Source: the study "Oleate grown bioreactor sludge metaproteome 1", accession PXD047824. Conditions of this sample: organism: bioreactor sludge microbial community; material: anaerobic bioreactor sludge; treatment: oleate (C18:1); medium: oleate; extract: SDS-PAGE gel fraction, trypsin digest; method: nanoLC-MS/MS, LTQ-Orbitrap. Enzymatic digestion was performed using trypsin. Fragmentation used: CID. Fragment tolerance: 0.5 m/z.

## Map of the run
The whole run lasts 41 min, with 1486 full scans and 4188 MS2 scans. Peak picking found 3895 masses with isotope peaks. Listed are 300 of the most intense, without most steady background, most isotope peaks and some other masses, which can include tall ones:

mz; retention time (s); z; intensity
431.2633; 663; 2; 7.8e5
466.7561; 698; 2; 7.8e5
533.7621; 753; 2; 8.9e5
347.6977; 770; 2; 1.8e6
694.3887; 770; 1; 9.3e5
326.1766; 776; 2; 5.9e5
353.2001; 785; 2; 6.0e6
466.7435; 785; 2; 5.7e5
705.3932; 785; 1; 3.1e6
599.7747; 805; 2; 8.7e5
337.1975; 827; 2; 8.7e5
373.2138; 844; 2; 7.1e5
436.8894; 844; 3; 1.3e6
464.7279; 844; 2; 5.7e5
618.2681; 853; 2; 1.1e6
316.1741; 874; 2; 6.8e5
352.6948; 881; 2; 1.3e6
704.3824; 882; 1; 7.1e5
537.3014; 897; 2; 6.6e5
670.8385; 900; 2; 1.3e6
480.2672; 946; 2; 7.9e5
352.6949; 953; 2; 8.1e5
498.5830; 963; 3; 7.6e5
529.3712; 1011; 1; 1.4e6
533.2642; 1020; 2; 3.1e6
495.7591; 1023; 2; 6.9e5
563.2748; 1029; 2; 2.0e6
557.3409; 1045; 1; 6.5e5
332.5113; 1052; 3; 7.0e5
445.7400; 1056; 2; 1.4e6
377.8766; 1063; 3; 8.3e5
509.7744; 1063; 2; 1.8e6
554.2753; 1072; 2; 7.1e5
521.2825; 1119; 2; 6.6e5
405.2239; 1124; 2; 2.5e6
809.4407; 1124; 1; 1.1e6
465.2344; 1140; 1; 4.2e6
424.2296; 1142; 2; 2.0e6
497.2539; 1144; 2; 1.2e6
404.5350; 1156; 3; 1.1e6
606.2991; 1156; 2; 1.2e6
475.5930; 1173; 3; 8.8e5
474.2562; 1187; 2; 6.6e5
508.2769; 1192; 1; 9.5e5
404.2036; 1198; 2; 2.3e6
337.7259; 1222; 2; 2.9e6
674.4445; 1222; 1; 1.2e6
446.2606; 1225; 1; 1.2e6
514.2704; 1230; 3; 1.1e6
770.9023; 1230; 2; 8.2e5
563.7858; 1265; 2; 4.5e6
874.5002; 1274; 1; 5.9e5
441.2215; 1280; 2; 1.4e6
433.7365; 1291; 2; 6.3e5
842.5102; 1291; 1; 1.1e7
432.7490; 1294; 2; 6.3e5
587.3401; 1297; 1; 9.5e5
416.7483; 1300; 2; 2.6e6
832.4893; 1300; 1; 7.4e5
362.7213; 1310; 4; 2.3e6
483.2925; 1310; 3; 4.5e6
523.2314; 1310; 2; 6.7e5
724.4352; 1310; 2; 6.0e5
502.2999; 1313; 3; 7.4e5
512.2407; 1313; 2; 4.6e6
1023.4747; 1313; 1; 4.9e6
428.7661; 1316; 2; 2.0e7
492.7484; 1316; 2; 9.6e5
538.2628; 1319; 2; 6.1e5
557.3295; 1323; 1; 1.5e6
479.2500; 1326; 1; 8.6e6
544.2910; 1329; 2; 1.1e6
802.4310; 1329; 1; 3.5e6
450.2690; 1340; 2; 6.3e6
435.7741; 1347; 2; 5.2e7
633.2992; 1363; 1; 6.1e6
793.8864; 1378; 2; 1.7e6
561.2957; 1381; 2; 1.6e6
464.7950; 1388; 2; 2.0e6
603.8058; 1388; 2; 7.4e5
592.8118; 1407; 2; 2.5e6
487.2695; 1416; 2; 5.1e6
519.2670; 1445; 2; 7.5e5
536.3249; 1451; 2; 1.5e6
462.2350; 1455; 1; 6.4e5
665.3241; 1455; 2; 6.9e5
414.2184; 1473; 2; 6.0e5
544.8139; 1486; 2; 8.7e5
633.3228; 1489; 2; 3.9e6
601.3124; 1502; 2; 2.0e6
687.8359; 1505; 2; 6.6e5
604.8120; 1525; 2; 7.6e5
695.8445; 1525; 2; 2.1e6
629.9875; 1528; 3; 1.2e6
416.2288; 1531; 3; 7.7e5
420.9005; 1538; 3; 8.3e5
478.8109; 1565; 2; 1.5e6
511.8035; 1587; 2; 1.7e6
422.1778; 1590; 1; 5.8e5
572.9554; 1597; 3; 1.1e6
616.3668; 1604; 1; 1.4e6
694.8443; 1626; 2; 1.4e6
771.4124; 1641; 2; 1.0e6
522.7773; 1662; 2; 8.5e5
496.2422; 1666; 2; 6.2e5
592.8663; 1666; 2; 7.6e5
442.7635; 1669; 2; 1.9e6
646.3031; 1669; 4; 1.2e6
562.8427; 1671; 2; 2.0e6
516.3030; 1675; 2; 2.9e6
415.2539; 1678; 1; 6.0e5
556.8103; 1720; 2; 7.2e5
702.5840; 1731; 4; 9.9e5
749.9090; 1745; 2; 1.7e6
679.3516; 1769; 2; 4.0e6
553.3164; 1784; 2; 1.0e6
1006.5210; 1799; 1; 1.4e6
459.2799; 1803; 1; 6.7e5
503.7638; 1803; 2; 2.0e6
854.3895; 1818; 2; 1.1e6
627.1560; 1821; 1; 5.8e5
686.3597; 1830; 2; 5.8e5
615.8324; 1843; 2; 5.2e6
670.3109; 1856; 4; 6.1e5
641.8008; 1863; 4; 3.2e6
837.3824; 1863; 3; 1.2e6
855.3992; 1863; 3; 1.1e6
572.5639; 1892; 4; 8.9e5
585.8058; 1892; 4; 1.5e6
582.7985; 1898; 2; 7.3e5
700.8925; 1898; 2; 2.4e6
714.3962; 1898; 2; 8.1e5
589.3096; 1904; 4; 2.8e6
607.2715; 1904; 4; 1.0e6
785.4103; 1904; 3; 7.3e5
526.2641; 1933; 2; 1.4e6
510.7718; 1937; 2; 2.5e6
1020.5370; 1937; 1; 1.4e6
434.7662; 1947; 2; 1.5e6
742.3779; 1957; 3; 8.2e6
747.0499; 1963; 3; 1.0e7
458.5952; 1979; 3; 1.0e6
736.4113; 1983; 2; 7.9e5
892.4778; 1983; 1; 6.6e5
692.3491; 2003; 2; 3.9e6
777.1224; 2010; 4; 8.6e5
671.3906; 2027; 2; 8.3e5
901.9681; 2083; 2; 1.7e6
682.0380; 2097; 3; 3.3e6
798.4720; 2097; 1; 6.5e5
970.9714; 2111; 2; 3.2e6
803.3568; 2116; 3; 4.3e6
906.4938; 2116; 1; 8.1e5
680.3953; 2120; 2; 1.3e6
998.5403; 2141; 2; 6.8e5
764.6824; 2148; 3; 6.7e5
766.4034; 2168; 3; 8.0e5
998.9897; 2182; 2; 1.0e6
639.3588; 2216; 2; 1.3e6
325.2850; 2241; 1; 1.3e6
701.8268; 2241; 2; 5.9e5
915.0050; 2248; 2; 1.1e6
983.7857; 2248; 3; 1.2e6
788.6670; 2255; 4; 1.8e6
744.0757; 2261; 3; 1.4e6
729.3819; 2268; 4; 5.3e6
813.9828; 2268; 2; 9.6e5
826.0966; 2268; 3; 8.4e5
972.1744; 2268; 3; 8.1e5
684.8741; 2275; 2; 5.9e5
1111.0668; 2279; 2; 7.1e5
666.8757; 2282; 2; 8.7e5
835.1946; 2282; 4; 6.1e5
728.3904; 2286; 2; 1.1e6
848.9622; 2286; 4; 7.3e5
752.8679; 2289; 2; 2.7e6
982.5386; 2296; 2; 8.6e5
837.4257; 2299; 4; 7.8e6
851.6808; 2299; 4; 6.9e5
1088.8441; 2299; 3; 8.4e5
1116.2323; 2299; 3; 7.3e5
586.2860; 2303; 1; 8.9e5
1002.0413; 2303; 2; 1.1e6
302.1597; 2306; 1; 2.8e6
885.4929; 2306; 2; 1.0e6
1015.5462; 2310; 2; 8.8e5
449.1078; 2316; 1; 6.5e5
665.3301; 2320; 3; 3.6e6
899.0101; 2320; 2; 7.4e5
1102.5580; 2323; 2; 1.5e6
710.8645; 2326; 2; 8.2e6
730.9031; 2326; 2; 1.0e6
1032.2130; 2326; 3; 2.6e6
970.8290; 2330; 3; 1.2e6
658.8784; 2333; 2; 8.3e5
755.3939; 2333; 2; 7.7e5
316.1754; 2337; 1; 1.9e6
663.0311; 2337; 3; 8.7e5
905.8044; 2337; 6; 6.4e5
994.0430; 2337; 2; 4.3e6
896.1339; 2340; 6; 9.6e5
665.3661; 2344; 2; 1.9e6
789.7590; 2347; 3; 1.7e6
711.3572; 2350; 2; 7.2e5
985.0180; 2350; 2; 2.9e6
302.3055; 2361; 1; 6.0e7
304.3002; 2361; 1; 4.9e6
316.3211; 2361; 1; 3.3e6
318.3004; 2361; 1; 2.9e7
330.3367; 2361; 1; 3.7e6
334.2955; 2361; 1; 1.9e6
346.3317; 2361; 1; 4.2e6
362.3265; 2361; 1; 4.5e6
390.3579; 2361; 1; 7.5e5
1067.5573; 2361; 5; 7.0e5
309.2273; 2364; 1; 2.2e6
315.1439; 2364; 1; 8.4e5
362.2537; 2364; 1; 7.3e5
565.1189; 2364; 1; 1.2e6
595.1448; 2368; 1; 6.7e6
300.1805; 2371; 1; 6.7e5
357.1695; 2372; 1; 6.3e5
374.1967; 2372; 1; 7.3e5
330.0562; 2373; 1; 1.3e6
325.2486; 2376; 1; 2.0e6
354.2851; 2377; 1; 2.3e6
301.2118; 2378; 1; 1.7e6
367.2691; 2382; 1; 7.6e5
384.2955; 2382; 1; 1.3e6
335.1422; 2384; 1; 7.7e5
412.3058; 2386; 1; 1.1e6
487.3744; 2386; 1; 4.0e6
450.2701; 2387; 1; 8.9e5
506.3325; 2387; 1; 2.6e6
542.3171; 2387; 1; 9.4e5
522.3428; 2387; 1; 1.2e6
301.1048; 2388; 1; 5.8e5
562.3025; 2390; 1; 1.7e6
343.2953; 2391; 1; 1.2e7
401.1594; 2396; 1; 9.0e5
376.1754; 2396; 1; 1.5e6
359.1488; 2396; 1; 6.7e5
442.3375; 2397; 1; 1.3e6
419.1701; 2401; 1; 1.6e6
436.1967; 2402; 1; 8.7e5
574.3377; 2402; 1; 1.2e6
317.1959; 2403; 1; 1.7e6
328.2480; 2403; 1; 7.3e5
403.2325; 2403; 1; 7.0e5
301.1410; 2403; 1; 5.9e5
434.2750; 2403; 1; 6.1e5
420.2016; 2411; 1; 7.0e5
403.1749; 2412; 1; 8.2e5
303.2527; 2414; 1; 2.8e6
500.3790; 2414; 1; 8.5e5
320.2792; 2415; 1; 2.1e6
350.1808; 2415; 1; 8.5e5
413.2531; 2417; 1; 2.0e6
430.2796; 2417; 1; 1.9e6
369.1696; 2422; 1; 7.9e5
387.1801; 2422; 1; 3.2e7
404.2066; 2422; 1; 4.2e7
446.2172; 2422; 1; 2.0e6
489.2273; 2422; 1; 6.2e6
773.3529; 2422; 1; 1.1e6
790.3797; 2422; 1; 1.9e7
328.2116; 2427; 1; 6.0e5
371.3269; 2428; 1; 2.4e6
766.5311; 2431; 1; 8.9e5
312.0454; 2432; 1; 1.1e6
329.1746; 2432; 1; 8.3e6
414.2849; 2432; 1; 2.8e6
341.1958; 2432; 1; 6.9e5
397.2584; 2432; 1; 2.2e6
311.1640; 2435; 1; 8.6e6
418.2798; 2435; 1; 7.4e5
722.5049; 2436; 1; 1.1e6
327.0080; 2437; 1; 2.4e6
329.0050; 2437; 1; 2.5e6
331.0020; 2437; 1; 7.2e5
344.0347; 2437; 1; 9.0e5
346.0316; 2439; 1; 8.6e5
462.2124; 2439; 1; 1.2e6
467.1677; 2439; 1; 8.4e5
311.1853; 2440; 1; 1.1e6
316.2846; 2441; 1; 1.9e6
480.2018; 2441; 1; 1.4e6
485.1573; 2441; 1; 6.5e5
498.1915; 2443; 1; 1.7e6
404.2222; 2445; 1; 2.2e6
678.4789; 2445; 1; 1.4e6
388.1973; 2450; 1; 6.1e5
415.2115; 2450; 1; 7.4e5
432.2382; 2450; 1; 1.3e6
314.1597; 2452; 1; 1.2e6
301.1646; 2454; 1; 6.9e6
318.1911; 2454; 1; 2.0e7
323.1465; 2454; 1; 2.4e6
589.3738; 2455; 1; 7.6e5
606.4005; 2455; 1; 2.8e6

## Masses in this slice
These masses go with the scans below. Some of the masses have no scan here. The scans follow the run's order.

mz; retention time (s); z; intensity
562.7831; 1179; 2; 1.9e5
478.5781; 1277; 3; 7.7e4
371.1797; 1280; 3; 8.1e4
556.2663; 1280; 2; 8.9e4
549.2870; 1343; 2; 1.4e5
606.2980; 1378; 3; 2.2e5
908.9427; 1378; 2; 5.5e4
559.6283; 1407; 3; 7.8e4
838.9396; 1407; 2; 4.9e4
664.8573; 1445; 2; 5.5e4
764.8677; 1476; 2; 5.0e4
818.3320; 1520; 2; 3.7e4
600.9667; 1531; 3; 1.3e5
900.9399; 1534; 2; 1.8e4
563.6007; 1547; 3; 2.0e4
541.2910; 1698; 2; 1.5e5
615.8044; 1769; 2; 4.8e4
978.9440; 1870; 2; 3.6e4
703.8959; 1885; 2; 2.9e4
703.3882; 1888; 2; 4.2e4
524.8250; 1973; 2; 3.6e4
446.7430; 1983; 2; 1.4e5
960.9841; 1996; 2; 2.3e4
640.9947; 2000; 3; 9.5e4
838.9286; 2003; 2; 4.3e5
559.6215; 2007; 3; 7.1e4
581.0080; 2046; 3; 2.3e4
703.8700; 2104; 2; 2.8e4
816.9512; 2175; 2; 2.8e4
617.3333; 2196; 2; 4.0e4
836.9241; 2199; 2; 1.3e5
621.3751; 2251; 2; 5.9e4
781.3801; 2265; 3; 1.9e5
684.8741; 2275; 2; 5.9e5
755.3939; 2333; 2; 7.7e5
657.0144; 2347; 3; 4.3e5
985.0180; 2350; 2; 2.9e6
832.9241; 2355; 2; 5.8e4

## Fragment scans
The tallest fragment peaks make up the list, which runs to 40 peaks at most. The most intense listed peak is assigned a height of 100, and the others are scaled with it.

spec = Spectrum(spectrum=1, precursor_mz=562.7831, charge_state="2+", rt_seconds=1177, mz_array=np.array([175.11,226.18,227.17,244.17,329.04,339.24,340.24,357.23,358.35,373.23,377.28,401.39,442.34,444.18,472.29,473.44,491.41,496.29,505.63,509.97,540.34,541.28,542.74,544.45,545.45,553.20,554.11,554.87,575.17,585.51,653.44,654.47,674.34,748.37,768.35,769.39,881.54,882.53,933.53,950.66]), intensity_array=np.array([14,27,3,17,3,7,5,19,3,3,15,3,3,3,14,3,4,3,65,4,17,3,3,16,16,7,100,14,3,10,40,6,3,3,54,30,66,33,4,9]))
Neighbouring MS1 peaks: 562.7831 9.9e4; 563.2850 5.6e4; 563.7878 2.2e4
ID: DKIDLYSDR
Estimated probability: 90%
Other candidates: DKIDIYSDR (confidence 10%)
Peaks accounted for under the best match: precursor-H2O 2+ 554.11 | y7 881.54 | y8 2+ 505.63 | y6 768.35 | y5 653.44 | y7 13C 882.53 | y6 13C 769.39 | b2-H2O 226.18 | b3 357.23 | y4 540.34 | b2 244.17 | y3 377.28 | b4 472.29 | y1 175.11 | b5 585.51 | b8 950.66 | b3-H2O 339.24 | y5 13C 654.47 | b8-NH3 933.53 | y4 13C 541.28 | b3 13C 358.35 | b6 748.37 | b4 13C 473.44

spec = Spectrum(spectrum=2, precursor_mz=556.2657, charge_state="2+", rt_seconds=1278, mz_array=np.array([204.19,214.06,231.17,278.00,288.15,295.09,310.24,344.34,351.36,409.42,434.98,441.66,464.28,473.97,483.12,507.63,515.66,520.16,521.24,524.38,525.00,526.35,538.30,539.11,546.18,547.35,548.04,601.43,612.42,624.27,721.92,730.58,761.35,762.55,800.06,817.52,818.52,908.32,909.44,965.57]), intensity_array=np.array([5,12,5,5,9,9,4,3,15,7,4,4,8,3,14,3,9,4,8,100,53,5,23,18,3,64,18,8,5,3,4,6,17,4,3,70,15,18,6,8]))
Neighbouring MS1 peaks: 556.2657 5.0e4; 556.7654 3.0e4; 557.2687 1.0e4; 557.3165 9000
ID: FM(+15.99)SEHLFGK
Estimated probability: 99%
Peaks accounted for: y7 817.52 | precursor-H2O 2+ 547.35 | b7 908.32 | b6 761.35 | y7 13C 818.52 | y3 351.36 | b2 295.09 | y4 464.28 | y5 601.43 | b8 965.57 | y7 2+ 409.42 | b7 13C 909.44 | y6 730.58 | y2 204.19

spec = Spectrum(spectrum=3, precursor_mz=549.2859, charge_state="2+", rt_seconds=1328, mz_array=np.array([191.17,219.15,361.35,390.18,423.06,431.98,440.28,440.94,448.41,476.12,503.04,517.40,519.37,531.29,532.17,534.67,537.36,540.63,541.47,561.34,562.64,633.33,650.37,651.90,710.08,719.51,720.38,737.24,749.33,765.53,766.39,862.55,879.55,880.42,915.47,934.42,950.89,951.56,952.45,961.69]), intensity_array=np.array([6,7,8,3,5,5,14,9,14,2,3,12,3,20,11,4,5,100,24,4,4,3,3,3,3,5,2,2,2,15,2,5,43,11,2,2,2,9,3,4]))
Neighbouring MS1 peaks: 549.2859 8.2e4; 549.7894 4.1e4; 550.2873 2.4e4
ID: FANGM(+15.99)LSTLK
Estimated probability: 99%
Peaks accounted for: precursor-H2O 2+ 540.63 | y8 879.55 | y7 765.53 | y4 448.41 | y8 2+ 440.28 | y8 13C 880.42 | b9 951.56 | y3 361.35 | b2 219.15 | a2 191.17 | b7-H2O 719.51 | y8-NH3 862.55 | b5 537.36 | b5-H2O 519.37 | b6-NH3 633.33 | b6 650.37 | b9 13C 952.45 | b4 390.18 | y7 13C 766.39

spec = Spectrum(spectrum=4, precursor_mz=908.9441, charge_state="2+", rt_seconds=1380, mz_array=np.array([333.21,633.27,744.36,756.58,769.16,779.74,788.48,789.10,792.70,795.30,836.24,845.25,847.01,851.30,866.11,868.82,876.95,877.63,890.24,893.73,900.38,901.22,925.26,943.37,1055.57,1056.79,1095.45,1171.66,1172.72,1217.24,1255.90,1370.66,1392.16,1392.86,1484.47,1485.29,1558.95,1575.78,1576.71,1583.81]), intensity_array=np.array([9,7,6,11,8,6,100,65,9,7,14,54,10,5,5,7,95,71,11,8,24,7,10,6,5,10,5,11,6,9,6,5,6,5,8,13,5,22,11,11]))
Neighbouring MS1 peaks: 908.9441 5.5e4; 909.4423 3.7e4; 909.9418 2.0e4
ID: KLPSGYVM(+15.99)YEANDVSK
Estimated probability: 99%
Peaks accounted for: y14 2+ 788.48 | y15 2+ 845.25 | y14 1575.78 | y10 1171.66 | b14 1583.81 | y14 13C 1576.71 | y8 925.26 | b14 2+ 792.70 | y3 333.21 | b13 1484.47 | y6 633.27 | y10 13C 1172.72 | y7-H2O 744.36 | b9 1055.57

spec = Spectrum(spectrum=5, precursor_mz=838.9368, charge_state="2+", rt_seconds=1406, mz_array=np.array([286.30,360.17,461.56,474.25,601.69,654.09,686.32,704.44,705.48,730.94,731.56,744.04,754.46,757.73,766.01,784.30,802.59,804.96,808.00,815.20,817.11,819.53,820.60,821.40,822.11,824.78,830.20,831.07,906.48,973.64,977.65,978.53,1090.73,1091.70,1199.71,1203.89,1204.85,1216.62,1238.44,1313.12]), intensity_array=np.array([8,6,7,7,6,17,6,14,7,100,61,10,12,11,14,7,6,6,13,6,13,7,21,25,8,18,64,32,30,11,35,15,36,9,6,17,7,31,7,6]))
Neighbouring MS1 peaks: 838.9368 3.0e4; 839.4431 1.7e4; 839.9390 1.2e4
ID: TDSGLIIASDKDNSLK
Estimated probability: 99%
Peaks accounted for: y14 2+ 730.94 | precursor-H2O 2+ 830.20 | y10 1090.73 | y9 977.65 | b12 1216.62 | y8 906.48 | y11 1203.89 | y9 13C 978.53 | b15 2+ 766.01 | y6 704.44 | b10 973.64 | y10 13C 1091.70 | b3-H2O 286.30 | y6 13C 705.48 | b5 474.25 | y7 819.53 | y4 461.56 | y11 13C 1204.85 | y7-NH3 802.59 | b12-NH3 1199.71

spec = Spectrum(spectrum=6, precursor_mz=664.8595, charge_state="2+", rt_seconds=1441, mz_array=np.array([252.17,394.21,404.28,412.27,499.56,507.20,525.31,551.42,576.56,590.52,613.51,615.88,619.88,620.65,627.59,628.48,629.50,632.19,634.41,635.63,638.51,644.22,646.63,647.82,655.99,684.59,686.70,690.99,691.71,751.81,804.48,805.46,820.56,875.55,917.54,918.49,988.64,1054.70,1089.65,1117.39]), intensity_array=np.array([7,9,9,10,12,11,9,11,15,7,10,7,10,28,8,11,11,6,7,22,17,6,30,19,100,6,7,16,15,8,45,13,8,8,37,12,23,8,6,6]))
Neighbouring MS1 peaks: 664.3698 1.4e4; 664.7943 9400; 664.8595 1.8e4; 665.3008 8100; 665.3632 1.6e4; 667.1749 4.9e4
ID: APATAIIDTAGAEK
Estimated probability: 99%
Peaks accounted for: precursor-H2O 2+ 655.99 | y8 804.48 | y9 917.54 | y13-H2O 2+ or b7-H2O 620.65 | y10 988.64 | b7 638.51 | y6 576.56 | y8 13C 805.46 | y9 13C 918.49 | y13 2+ 629.50 | b6-H2O 507.20 | b5 412.27 | b6 525.31 | y4 404.28 | b5-H2O 394.21 | y11 1089.65

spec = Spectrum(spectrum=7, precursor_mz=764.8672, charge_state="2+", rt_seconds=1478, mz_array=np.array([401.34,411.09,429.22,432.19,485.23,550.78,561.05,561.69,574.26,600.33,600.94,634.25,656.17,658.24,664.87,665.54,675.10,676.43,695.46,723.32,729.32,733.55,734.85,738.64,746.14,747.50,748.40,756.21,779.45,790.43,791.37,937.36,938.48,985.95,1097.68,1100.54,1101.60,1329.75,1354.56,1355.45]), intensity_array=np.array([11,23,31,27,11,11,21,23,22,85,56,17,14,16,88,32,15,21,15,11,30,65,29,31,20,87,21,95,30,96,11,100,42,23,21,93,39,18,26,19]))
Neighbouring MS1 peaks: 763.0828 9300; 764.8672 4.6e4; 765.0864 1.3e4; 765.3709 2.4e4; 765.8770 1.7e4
ID: SIEVYFGGDEKER
Estimated probability: 99%
Peaks accounted for: y8 937.36 | y7 790.43 | precursor-H2O 2+ 756.21 | y9 1100.54 | y11 2+ 664.87 | y10 2+ 600.33 | y6 733.55 | y8 13C 938.48 | y9 13C 1101.60 | b4 429.22 | y3 432.19 | b12 1354.56 | b4-H2O 411.09 | b5-H2O 574.26 | b10 1097.68 | y5 676.43 | b12 13C 1355.45 | y5-H2O 658.24 | y7 13C 791.37 | a4 401.34 | y9 2+ 550.78

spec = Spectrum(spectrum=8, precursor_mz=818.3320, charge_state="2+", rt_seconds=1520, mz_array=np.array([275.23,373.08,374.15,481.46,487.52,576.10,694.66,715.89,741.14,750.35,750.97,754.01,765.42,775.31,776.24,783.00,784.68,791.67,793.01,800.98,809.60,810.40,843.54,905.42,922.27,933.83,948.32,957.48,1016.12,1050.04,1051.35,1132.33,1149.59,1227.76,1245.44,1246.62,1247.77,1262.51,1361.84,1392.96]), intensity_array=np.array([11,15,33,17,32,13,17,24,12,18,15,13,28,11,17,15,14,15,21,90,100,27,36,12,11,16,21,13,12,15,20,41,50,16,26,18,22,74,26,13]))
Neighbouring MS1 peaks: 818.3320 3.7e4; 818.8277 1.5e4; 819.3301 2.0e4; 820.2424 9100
ID: C(+57.02)NDC(+57.02)ENEQVIFAH
Estimated probability: 99%
Peaks accounted for: precursor-H2O 2+ 809.60 | b10 1262.51 | b9 1149.59 | y7 843.54 | y3 374.15 | y4 487.52 | y11 1361.84 | b10-NH3 1245.44 | b6-NH3 776.24 | b3-NH3 373.08 | y8 957.48 | b7-NH3 905.42 | b7 922.27 | b6-H2O 775.31 | b2 275.23

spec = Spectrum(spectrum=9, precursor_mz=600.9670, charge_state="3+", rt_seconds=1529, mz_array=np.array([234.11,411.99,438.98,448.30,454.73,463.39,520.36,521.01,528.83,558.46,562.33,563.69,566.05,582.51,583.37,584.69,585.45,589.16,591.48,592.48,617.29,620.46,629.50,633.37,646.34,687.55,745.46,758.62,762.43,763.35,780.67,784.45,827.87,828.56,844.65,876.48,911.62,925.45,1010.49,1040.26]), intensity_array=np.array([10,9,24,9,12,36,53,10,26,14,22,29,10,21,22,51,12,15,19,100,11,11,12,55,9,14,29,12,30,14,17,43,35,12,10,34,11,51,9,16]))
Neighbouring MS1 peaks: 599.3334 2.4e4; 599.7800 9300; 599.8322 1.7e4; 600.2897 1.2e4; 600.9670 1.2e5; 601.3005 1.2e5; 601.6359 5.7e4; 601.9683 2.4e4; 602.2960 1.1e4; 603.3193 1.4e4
Against scan 4, this peptide measures about 15.99 Da lighter. Shared peaks include that scan's y6 and y8. Moved by the same mass, divided by the ion's charge: scan 4's b14 2+ to 784.45, y14 2+ to 780.67.
ID: KLPSGYVMYEANDVSK
Estimated probability: 99%
Peaks accounted for: y6 633.37 | b9 2+ 520.36 | y8 925.45 | b10 2+ 584.69 | b14 2+ 784.45 | y8 2+ 463.39 | b15 2+ 827.87 | b8 876.48 | y7 762.43 | b7 745.46 | y9 2+ 528.83 | b8 2+ 438.98 | y5 562.33 | y14 2+ 780.67 | y7 13C 763.35 | b11 2+ 620.46 | y2 234.11 | y4 448.30 | b6 646.34

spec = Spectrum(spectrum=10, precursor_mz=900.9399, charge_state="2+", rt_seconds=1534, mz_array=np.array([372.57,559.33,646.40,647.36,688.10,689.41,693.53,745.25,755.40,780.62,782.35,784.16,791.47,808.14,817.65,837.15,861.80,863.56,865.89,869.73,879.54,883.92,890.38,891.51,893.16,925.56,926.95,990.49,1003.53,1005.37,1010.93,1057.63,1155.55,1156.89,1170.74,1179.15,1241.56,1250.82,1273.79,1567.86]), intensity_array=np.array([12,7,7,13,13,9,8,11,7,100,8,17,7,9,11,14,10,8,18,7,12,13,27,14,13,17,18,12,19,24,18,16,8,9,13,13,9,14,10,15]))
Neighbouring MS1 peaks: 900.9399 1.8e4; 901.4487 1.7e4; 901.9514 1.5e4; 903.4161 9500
The same neutral mass as scan 9, at another charge and at about the same time. Recurring here: scan 9's b6, y8 and y14 2+.
ID: KLPSGYVMYEANDVSK
Estimated probability: 90%
Peaks accounted for: y14 2+ 780.62 | y8 925.56 | b14 1567.86 | y15 2+ 837.15 | b7 or y7-NH3 745.25 | y10 1155.55 | b6 646.40

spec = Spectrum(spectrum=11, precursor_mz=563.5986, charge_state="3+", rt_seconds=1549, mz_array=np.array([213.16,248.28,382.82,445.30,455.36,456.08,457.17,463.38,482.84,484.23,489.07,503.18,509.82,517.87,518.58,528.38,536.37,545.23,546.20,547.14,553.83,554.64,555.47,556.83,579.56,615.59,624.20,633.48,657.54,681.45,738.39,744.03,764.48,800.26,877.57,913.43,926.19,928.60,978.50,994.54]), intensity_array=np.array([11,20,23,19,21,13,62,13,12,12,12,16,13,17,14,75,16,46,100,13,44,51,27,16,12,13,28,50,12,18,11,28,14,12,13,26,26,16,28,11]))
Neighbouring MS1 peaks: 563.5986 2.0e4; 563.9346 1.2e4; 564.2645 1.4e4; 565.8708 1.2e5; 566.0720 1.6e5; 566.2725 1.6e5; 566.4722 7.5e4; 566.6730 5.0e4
Relative to scan 9, the neutral mass is about 112.11 Da lighter. Shared peaks include scan 9's y6 and y8 2+. Shifted by that mass, divided by the ion's charge: that scan's b8 to 764.48 (b7 here), b8 2+ to 382.82 (b7 2+ here).
ID: LPSGYVM(+15.99)YEANDVSK
Estimated probability: 90%
Peaks accounted for: y6 633.48 | b7 2+ 382.82 | b7 764.48 | y8 2+ 463.38

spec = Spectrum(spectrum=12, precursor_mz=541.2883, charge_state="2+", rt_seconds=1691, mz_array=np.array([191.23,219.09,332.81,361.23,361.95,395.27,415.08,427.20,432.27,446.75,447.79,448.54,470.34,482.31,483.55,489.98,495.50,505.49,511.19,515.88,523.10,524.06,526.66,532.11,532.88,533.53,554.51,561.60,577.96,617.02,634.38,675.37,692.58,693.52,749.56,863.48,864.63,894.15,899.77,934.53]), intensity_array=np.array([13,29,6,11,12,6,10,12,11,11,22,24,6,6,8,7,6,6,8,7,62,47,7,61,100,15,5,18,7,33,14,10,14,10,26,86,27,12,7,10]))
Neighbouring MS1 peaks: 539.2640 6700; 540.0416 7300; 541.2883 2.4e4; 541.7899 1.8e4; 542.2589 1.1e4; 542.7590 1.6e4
Compared with scan 3, the neutral mass is about 16.00 Da lighter. Shared peaks include scan 3's b2, y3 and y4. Shifted by that mass, divided by the ion's charge: scan 3's b6 to 634.38, y7 to 749.56, y8 to 863.48, y8 2+ to 432.27.
ID: FANGMLSTLK
Estimated probability: 99%
Peaks accounted for: y8 863.48 | precursor-H2O 2+ 532.11 | b2 219.09 | y8 13C 864.63 | y7 749.56 | y4 448.54 | y5 561.60 | y6 692.58 | b6 634.38 | a2 191.23 | y3 361.23 | y8 2+ 432.27 | y6-NH3 675.37 | y9 934.53

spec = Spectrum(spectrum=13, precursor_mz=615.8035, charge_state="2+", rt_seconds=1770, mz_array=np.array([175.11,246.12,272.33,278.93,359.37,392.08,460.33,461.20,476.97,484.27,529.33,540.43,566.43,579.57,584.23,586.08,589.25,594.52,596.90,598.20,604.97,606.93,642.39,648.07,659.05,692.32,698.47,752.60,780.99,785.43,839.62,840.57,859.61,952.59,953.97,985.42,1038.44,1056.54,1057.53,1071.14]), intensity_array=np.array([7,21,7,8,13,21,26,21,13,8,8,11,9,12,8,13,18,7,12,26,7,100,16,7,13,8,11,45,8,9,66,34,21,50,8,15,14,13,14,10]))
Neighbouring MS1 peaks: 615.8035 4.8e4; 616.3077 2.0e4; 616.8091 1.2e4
ID: YDLSYETLAR
Estimated probability: 99%
Peaks accounted for: precursor-H2O 2+ 606.93 | y7 839.62 | y8 952.59 | y6 752.60 | y7 13C 840.57 | y4 460.33 | y2 246.12 | b3 392.08 | y5 589.25 | b5 642.39 | b8 985.42 | b9-H2O 1038.44 | y3 359.37 | y8 2+ 476.97 | b9 1056.54 | b2 278.93 | y1 175.11

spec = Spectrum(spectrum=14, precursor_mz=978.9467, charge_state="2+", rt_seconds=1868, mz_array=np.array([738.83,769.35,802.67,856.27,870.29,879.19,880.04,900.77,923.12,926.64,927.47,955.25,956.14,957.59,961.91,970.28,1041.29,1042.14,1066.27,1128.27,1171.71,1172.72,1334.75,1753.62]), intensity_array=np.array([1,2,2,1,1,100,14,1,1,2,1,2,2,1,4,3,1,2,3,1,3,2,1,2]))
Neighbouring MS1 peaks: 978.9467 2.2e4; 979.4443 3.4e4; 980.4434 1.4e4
ID: LSPGPGNYPVYGC(+57.02)FEDGK
Estimated probability: 60%
Peaks accounted for: y16 2+ 879.19 | precursor-H2O 2+ 970.28 | y10 1171.71 | b8-NH3 769.35 | y10 13C 1172.72

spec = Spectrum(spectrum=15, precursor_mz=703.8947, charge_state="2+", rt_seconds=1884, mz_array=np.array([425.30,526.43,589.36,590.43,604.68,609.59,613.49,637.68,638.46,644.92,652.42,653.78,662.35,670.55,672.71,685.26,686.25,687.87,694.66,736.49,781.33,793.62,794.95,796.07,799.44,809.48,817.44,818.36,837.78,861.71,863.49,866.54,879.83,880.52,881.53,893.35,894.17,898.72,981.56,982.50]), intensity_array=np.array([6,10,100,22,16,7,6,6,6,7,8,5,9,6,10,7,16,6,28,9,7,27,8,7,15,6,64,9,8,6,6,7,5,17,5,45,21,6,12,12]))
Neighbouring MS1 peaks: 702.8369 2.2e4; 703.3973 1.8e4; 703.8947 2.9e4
ID: VVLLTSGM(+15.99)PPFTK picked at isotope +1
Estimated probability: 99%
Peaks accounted for: y5 589.36 | b8 817.44 | precursor-H2O 2+ 694.66 | y7 793.62 | y5 13C 590.43 | y8 880.52 | y11 2+ 604.68 | b8-H2O 799.44 | y9 981.56 | b5 526.43 | b8 13C 818.36 | y6 736.49 | b7-H2O 652.42 | y8-NH3 863.49 | b7 670.55 | b6 613.49 | b4 425.30 | y8 13C 881.53

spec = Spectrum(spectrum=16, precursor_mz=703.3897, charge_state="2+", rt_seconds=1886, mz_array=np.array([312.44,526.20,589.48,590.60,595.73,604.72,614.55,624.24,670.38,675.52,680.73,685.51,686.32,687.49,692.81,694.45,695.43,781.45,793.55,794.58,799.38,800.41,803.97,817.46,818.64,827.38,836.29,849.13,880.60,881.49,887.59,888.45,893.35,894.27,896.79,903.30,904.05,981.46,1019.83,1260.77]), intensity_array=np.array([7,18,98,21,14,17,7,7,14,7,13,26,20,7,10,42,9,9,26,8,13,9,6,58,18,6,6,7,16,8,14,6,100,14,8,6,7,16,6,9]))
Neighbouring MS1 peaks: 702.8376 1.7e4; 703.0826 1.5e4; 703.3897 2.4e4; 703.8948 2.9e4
ID: VVLLTSGM(+15.99)PPFTK
Estimated probability: 99%
Peaks accounted for: y5 589.48 | b8 817.46 | precursor-H2O 2+ 694.45 | y7 793.55 | y5 13C 590.60 | b5 526.20 | b8 13C 818.64 | y11 2+ 604.72 | y9 981.46 | y8 880.60 | b7 670.38 | b8-H2O 799.38 | y8 13C 881.49 | y7 13C 794.58 | b3 312.44

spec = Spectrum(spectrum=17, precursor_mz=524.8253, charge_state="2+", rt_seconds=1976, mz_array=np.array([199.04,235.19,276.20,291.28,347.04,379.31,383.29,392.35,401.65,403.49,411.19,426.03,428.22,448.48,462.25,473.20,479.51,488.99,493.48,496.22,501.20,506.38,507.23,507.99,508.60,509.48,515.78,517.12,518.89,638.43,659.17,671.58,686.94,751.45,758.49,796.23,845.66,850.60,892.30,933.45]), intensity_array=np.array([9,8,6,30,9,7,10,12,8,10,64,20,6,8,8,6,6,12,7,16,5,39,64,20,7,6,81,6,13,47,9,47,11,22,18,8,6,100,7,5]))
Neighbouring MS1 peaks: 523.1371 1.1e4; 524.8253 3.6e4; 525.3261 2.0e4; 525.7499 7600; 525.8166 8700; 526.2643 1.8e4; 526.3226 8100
ID: VVVLIFSSGK
Estimated probability: 98%
Peaks accounted for: y8 850.60 | precursor-H2O 2+ 515.78 | b4 411.19 | y6 638.43 | b6 671.58 | b5-H2O 506.38 | y3 291.28 | y7 751.45 | y8 2+ 426.03 | b7 758.49 | a4 383.29 | b2 199.04 | b8 845.66

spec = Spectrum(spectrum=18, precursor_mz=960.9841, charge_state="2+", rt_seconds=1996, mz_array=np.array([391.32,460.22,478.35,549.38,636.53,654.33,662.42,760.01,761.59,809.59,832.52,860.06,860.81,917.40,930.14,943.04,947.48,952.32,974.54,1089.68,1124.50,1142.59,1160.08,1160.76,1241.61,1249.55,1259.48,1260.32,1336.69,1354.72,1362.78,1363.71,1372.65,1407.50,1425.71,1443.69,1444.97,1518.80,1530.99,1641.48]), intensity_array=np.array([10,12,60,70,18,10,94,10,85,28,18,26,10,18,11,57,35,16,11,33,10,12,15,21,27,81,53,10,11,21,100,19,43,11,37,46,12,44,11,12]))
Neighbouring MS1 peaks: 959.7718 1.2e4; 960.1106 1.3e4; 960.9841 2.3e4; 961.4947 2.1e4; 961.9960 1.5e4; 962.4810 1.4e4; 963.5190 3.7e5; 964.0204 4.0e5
ID: TTTVGVLC(+57.02)DGGVVLASESR
Estimated probability: 99%
Peaks accounted for: y13 1362.78 | y6 662.42 | y7 761.59 | y12 1249.55 | y5 549.38 | y4 478.35 | b13 1259.48 | b15 1443.69 | y15 1518.80 | b14 1372.65 | b15-H2O 1425.71 | b9 947.48 | y11 1089.68 | y16 2+ 809.59 | b13-H2O 1241.61 | y17 2+ 860.06 | b14-H2O 1354.72 | b12 1160.76 | y13 13C 1363.71 | b8 832.52 | y9 917.40 | precursor-H2O 2+ 952.32 | b12-H2O 1142.59 | b5 460.22 | b16 1530.99 | y10 974.54 | b7-H2O 654.33 | y3 391.32 | y8 860.81 | b13 13C 1260.32 | y15 2+ 760.01

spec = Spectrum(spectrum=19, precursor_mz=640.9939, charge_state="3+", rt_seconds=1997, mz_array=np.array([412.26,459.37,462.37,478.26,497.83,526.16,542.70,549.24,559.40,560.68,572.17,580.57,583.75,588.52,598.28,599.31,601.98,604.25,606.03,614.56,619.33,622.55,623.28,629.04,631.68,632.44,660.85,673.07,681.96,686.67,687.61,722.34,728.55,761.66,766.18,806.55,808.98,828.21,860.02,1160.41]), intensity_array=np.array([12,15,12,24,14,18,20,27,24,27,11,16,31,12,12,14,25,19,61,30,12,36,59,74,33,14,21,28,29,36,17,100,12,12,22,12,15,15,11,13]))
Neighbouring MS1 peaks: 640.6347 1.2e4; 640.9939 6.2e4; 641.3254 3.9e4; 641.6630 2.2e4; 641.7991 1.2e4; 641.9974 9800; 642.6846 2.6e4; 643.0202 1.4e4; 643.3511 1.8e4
Same neutral mass as scan 18, in a different charge state and at about the same time. Recurring here: scan 18's b12, y4, y5, y7 and y17 2+.
ID: TTTVGVLC(+57.02)DGGVVLASESR
Estimated probability: 90%
Peaks accounted for: b15 2+ 722.34 | b14 2+ 686.67 | y13 2+ 681.96 | y5 549.24 | y4 478.26 | b6 559.40 | b16 2+ 766.18 | y9 2+ 459.37 | b12 1160.41 | y7 761.66 | y17 2+ 860.02

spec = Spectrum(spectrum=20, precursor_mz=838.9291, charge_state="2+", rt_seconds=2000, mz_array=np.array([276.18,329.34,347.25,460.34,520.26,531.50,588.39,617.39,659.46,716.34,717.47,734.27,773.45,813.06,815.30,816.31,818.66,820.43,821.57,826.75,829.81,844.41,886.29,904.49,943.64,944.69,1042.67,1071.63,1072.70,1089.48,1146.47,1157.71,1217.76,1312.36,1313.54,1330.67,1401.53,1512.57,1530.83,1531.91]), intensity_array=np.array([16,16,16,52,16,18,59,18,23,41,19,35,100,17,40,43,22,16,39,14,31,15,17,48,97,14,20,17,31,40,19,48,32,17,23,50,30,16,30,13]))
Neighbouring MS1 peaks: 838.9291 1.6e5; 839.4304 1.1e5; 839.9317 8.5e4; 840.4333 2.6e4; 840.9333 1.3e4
ID: ELNYDVVANAGALAEK
Estimated probability: 99%
Peaks accounted for: y8 773.45 | y10 943.64 | y6 588.39 | y4 460.34 | b13 1330.67 | b8 904.49 | y12 1157.71 | b6-H2O 716.34 | b10 1089.48 | b6 734.27 | b12 1217.76 | precursor-H2O 2+ 829.81 | b15 1530.83 | y7 659.46 | y11 1042.67 | b11 1146.47 | b6-H2O 13C 717.47 | b5-H2O 617.39 | y5 531.50 | b10-H2O 1071.63 | a3 or y3-H2O 329.34 | y2 276.18 | y3 347.25 | b4 520.26 | y9 844.41 | y10 13C 944.69 | b15 13C 1531.91

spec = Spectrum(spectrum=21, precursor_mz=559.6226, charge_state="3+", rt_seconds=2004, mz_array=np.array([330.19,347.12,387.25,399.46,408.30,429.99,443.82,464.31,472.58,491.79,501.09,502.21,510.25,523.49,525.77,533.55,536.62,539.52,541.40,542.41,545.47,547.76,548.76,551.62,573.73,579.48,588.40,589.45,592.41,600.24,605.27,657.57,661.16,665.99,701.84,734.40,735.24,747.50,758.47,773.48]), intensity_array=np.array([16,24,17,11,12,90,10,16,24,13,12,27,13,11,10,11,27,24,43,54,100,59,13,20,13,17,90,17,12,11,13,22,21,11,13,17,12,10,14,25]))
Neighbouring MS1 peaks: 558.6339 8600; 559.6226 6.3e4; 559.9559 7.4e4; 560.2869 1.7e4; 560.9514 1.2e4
The same neutral mass as scan 20, in a different charge state and at about the same time. Recurring here: scan 20's b6, y3, y6 and y8.
ID: ELNYDVVANAGALAEK
Estimated probability: 90%
Peaks accounted for: b10 2+ 545.47 | y6 588.40 | y8 773.48 | y10 2+ 472.58 | y3 347.12 | y13 2+ 661.16 | y8 2+ 387.25 | y12 2+ 579.48 | y6 13C 589.45 | b6 734.40 | y3-NH3 or y7 2+ 330.19 | b11 2+ 573.73 | b13 2+ 665.99

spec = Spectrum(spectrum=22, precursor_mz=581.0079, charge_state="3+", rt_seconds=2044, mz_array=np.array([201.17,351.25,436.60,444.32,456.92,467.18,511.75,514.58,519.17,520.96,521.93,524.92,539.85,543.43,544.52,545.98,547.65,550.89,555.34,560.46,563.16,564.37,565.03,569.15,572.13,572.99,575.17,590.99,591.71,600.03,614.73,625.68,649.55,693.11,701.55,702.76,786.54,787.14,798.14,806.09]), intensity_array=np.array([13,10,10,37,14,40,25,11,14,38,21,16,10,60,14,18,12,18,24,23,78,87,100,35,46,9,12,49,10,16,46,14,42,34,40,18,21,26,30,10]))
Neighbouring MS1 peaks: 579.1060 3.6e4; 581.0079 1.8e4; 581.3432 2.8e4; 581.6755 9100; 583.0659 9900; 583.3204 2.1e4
ID: GVLLKSDVDLSAVSPLK
Estimated probability: 99%
Peaks accounted for: b11 2+ 564.37 | y5 543.43 | y6 614.73 | b13 2+ 649.55 | y7 701.55 | b10 2+ 520.96 | y4 444.32 | b14 2+ 693.11 | b16 2+ 798.14 | b12 2+ 600.03 | y5 13C 544.52 | precursor-H2O 3+ 575.17

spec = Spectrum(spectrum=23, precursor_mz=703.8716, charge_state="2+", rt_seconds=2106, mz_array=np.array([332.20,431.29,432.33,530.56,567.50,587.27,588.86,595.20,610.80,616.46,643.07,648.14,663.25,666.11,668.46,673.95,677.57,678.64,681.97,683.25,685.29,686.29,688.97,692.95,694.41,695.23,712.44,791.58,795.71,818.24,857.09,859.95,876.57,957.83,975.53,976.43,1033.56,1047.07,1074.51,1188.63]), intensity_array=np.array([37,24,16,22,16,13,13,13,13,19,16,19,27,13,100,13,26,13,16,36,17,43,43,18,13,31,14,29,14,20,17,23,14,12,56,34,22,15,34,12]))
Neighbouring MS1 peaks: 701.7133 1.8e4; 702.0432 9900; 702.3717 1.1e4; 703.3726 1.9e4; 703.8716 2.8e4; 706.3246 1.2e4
ID: DASVELNFVVNAK picked at isotope +1
Estimated probability: 99%
Peaks accounted for: b9 975.53 | y3 332.20 | b9 13C 976.43 | b10 1074.51 | precursor-NH3 2+ 695.23 | y7 791.58 | y6 677.57 | y4 431.29 | y5 530.56 | y9 1033.56 | b8 876.57 | b7-NH3 712.44 | y6 13C 678.64 | precursor-H2O 2+ 694.41 | b11 1188.63

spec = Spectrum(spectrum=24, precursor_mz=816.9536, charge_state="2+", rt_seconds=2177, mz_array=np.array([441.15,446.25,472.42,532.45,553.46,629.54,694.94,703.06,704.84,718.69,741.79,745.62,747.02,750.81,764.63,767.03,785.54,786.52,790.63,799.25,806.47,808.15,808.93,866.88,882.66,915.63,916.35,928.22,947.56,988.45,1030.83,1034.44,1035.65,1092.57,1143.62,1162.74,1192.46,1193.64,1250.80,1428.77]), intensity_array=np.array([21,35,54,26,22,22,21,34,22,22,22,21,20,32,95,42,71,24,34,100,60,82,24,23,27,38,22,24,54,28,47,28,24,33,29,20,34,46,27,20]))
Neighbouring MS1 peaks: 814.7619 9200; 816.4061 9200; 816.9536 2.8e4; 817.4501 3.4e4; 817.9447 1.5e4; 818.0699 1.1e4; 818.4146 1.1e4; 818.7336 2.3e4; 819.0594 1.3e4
ID: IGDVM(+15.99)ADSSVGILVLK
Estimated probability: 90%
Peaks accounted for: precursor-H2O 2+ 808.15 | y4 472.42 | y10 1030.83 | y9 915.63 | b12-H2O 1143.62 | b5 532.45 | b7 718.69 | y7 741.79

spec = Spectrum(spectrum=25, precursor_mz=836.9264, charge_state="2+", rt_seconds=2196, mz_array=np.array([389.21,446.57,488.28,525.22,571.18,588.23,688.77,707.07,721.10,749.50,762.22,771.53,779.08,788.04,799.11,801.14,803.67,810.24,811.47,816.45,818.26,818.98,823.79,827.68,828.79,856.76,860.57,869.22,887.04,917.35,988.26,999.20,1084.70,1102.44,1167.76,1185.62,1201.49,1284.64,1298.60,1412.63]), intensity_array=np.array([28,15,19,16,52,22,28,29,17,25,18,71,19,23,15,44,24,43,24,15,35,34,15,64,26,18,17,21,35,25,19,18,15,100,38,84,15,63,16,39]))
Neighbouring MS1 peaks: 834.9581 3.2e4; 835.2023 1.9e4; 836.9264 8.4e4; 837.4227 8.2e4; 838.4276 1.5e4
ID: EIDNVNATQTVVGAEL
Estimated probability: 99%
Peaks accounted for: y11 1102.44 | b11 1185.62 | precursor-H2O 2+ 827.68 | b12 1284.64 | b5 571.18 | b14 1412.63 | y4 389.21 | y9 917.35 | y10 988.26 | y5 488.28 | y13-NH3 1298.60 | y8 816.45 | y12 1201.49

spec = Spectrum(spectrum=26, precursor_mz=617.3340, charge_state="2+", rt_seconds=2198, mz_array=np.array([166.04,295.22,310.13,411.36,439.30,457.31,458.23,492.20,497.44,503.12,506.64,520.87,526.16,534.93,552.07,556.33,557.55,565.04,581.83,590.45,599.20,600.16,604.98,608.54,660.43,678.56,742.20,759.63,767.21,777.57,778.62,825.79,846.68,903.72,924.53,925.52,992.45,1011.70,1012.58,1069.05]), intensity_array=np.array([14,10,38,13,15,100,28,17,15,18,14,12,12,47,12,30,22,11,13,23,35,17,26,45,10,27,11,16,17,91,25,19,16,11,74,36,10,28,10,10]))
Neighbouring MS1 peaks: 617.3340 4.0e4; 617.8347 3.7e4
ID: IGAIHSVVFSGF
Estimated probability: 99%
Peaks accounted for: y4 457.31 | b8 777.57 | b9 924.53 | b11 2+ 534.93 | precursor-H2O 2+ 608.54 | y3 310.13 | b9 13C 925.52 | y5 556.33 | y4 13C 458.23 | b10 1011.70 | b7 678.56 | b8 13C 778.62 | b5 492.20 | b8-H2O 759.63 | y4-H2O 439.30 | y1 166.04 | b10 2+ 506.64 | y7 742.20 | b10 13C 1012.58 | b7-H2O 660.43 | y9 992.45

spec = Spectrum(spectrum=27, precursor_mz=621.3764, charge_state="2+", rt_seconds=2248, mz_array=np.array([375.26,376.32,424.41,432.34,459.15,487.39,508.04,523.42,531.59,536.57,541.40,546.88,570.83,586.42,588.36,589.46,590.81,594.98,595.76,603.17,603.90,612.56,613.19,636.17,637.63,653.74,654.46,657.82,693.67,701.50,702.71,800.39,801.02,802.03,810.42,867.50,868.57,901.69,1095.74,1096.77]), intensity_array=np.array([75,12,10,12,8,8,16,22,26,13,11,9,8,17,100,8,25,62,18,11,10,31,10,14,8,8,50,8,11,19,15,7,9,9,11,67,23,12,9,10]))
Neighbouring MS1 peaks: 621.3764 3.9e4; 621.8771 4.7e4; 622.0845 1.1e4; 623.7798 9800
ID: GIVATVLGVGDIK
Estimated probability: 99%
Peaks accounted for: y6 588.36 | y3 375.26 | b10 867.50 | b7 654.46 | precursor-H2O 2+ 612.56 | b10 13C 868.57 | b6-H2O 523.42 | y7 701.50 | y11 2+ 536.57 | y3 13C 376.32 | y4 432.34 | y9 901.69 | b6 541.40 | b9 810.42 | b5-H2O 424.41 | b12 1095.74 | y6 13C 589.46 | y8 800.39

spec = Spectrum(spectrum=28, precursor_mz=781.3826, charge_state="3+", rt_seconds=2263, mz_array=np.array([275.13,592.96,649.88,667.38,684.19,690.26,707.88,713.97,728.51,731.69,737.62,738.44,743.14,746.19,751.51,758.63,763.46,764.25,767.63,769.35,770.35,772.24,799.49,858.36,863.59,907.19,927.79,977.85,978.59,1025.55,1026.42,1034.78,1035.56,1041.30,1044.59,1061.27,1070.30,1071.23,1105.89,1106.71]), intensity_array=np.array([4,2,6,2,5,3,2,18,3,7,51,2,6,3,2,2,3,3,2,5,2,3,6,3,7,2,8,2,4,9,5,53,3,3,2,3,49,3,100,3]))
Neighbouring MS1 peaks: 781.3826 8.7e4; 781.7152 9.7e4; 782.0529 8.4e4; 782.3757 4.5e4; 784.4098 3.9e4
ID: GVYTKVC(+57.02)NYVNWIQQTIAAN
Estimated probability: 90%
Peaks accounted for: b19 2+ 1105.89 | b17 2+ 1034.78 | b18 2+ 1070.30 | b18 3+ 713.97 | b17-H2O 2+ 1025.55 | b14 2+ 863.59 | b12 2+ 743.14 | b11 2+ 649.88 | b13 2+ 799.49 | y8 858.36 | b10 2+ 592.96 | y9 1044.59

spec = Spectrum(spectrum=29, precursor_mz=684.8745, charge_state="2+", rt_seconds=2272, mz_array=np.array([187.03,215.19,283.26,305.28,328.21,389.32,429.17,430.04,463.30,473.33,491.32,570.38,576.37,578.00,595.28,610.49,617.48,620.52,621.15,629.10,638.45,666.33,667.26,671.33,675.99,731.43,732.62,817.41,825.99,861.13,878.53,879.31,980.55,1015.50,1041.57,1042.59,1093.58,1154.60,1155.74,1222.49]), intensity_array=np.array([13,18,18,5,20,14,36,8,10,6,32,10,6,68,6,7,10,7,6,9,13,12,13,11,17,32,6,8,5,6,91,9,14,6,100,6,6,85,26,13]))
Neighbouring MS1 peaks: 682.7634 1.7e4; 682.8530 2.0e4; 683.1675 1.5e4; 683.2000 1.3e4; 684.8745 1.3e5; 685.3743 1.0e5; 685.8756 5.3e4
ID: TLLYFNDIIEK
Estimated probability: 99%
Peaks accounted for: y8 1041.57 | y7 878.53 | y9 1154.60 | y9 2+ 578.00 | b4 491.32 | y6 731.43 | y9 13C 1155.74 | b3 328.21 | b2 215.19 | precursor-H2O 2+ 675.99 | y3 389.32 | b8 980.55 | b5 638.45 | a4 463.30 | y5 617.48 | a5 610.49 | b5-H2O 620.52 | y8 13C 1042.59 | b9 1093.58 | b4-H2O 473.33 | y6 13C 732.62

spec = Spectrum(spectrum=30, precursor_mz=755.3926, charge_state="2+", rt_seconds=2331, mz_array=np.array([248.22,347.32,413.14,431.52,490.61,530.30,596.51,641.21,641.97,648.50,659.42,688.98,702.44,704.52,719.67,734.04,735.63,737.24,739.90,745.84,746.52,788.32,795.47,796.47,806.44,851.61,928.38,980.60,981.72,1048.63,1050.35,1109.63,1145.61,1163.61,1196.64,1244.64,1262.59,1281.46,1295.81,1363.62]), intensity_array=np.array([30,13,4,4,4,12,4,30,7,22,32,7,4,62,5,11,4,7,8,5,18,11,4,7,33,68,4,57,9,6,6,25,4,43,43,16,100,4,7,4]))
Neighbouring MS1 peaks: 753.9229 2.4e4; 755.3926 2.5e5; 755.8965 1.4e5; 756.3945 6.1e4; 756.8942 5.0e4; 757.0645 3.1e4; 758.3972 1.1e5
ID: VDVSEEFPFLVTK
Estimated probability: 99%
Peaks accounted for: b11 1262.59 | y7 851.61 | y6 704.52 | y8 980.60 | y10 1196.64 | b10 1163.61 | b7 806.44 | b6 659.42 | y2 248.22 | y9 1109.63 | y11 2+ 648.50 | precursor-H2O 2+ 746.52 | b11-H2O 1244.64 | y3 347.32 | b5 530.30 | b7-H2O 788.32 | y8 13C 981.72 | y11 1295.81 | b12 1363.62 | b10-H2O 1145.61

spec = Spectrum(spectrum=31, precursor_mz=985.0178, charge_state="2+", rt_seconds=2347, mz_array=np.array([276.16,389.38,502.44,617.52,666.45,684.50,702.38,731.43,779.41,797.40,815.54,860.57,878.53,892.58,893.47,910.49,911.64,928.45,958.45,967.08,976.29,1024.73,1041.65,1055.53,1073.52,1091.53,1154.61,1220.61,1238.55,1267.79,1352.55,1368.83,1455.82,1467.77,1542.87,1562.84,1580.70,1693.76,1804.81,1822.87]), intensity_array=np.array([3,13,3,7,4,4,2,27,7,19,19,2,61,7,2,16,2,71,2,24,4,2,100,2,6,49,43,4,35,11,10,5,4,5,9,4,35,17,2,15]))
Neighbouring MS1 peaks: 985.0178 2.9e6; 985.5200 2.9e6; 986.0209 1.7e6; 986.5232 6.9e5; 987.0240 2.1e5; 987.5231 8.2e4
Compared with scan 29, the neutral mass is about 600.29 Da heavier. The peaks in common include scan 29's y3, y5, y6, y7, y8 and y9. Shifted by that mass: scan 29's b2 to 815.54 (b9 here), b3 to 928.45 (b10 here), b4 to 1091.53 (b11 here), b5 to 1238.55 (b12 here), b8 to 1580.70 (b15 here).
ID: GAQAVSSTLLYFNDIIEK
Estimated probability: 99%
Peaks accounted for: y8 1041.65 | b10 928.45 | y7 878.53 | b11 1091.53 | y9 1154.61 | b15 1580.70 | b12 1238.55 | y6 731.43 | b9 815.54 | b9-H2O 797.40 | b16 1693.76 | b10-H2O 910.49 | b17 1822.87 | y3 389.38 | y10 1267.79 | b13 1352.55 | y13 1542.87 | y5 617.52 | b11-H2O 1073.52 | b14 1467.77 | y11 1368.83 | y12 1455.82 | b15-H2O 1562.84 | b12-H2O 1220.61 | b8-H2O 684.50 | precursor-H2O 2+ 976.29 | y2 276.16 | y4 502.44 | b8 702.38 | y7-H2O 860.57 | b17-H2O 1804.81

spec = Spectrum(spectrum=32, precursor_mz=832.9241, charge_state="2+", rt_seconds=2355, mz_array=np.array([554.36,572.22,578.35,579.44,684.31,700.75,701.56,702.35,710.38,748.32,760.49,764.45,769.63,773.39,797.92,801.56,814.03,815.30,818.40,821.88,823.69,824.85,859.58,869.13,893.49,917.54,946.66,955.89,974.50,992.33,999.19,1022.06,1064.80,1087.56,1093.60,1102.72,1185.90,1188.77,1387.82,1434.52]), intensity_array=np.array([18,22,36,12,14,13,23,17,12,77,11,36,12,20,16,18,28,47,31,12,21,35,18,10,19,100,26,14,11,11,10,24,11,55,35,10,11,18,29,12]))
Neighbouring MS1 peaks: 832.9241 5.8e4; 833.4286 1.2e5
ID: VNAASEFVVGLTGAASAT
Estimated probability: 90%
Peaks accounted for: b9 917.54 | y9 748.32 | b11 1087.56 | y7 578.35 | precursor-NH3 2+ 824.85 | y12 1093.60 | b8 818.40 | b15 1387.82 | y11 946.66 | b6 572.22 | b12 1188.77 | b6-H2O 554.36 | b8-NH3 801.56 | y7 13C 579.44 | b10 974.50

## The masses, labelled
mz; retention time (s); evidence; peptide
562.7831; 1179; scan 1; DKIDLYSDR
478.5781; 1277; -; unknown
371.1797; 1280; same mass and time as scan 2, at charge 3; FM(+15.99)SEHLFGK
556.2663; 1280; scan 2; FM(+15.99)SEHLFGK
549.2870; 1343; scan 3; FANGM(+15.99)LSTLK
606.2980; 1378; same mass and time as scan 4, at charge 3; KLPSGYVM(+15.99)YEANDVSK
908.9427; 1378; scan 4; KLPSGYVM(+15.99)YEANDVSK
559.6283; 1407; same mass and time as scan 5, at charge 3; TDSGLIIASDKDNSLK
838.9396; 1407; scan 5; TDSGLIIASDKDNSLK
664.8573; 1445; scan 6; APATAIIDTAGAEK
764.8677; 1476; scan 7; SIEVYFGGDEKER
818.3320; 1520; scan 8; C(+57.02)NDC(+57.02)ENEQVIFAH
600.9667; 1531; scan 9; KLPSGYVMYEANDVSK
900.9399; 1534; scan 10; KLPSGYVMYEANDVSK
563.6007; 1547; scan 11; LPSGYVM(+15.99)YEANDVSK
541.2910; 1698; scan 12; FANGMLSTLK
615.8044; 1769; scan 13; YDLSYETLAR
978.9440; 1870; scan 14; LSPGPGNYPVYGC(+57.02)FEDGK (uncertain)
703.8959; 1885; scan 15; VVLLTSGM(+15.99)PPFTK picked at isotope +1
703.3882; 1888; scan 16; VVLLTSGM(+15.99)PPFTK
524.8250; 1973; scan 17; VVVLIFSSGK
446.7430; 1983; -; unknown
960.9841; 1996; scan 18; TTTVGVLC(+57.02)DGGVVLASESR
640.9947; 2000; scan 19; TTTVGVLC(+57.02)DGGVVLASESR
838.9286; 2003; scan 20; ELNYDVVANAGALAEK
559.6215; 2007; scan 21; ELNYDVVANAGALAEK
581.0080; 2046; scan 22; GVLLKSDVDLSAVSPLK
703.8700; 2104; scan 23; DASVELNFVVNAK picked at isotope +1
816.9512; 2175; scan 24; IGDVM(+15.99)ADSSVGILVLK
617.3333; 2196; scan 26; IGAIHSVVFSGF
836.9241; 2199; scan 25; EIDNVNATQTVVGAEL
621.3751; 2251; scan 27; GIVATVLGVGDIK
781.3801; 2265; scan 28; GVYTKVC(+57.02)NYVNWIQQTIAAN
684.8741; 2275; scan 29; TLLYFNDIIEK
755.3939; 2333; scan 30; VDVSEEFPFLVTK
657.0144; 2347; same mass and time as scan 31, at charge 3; GAQAVSSTLLYFNDIIEK
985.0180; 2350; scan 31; GAQAVSSTLLYFNDIIEK
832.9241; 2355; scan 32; VNAASEFVVGLTGAASAT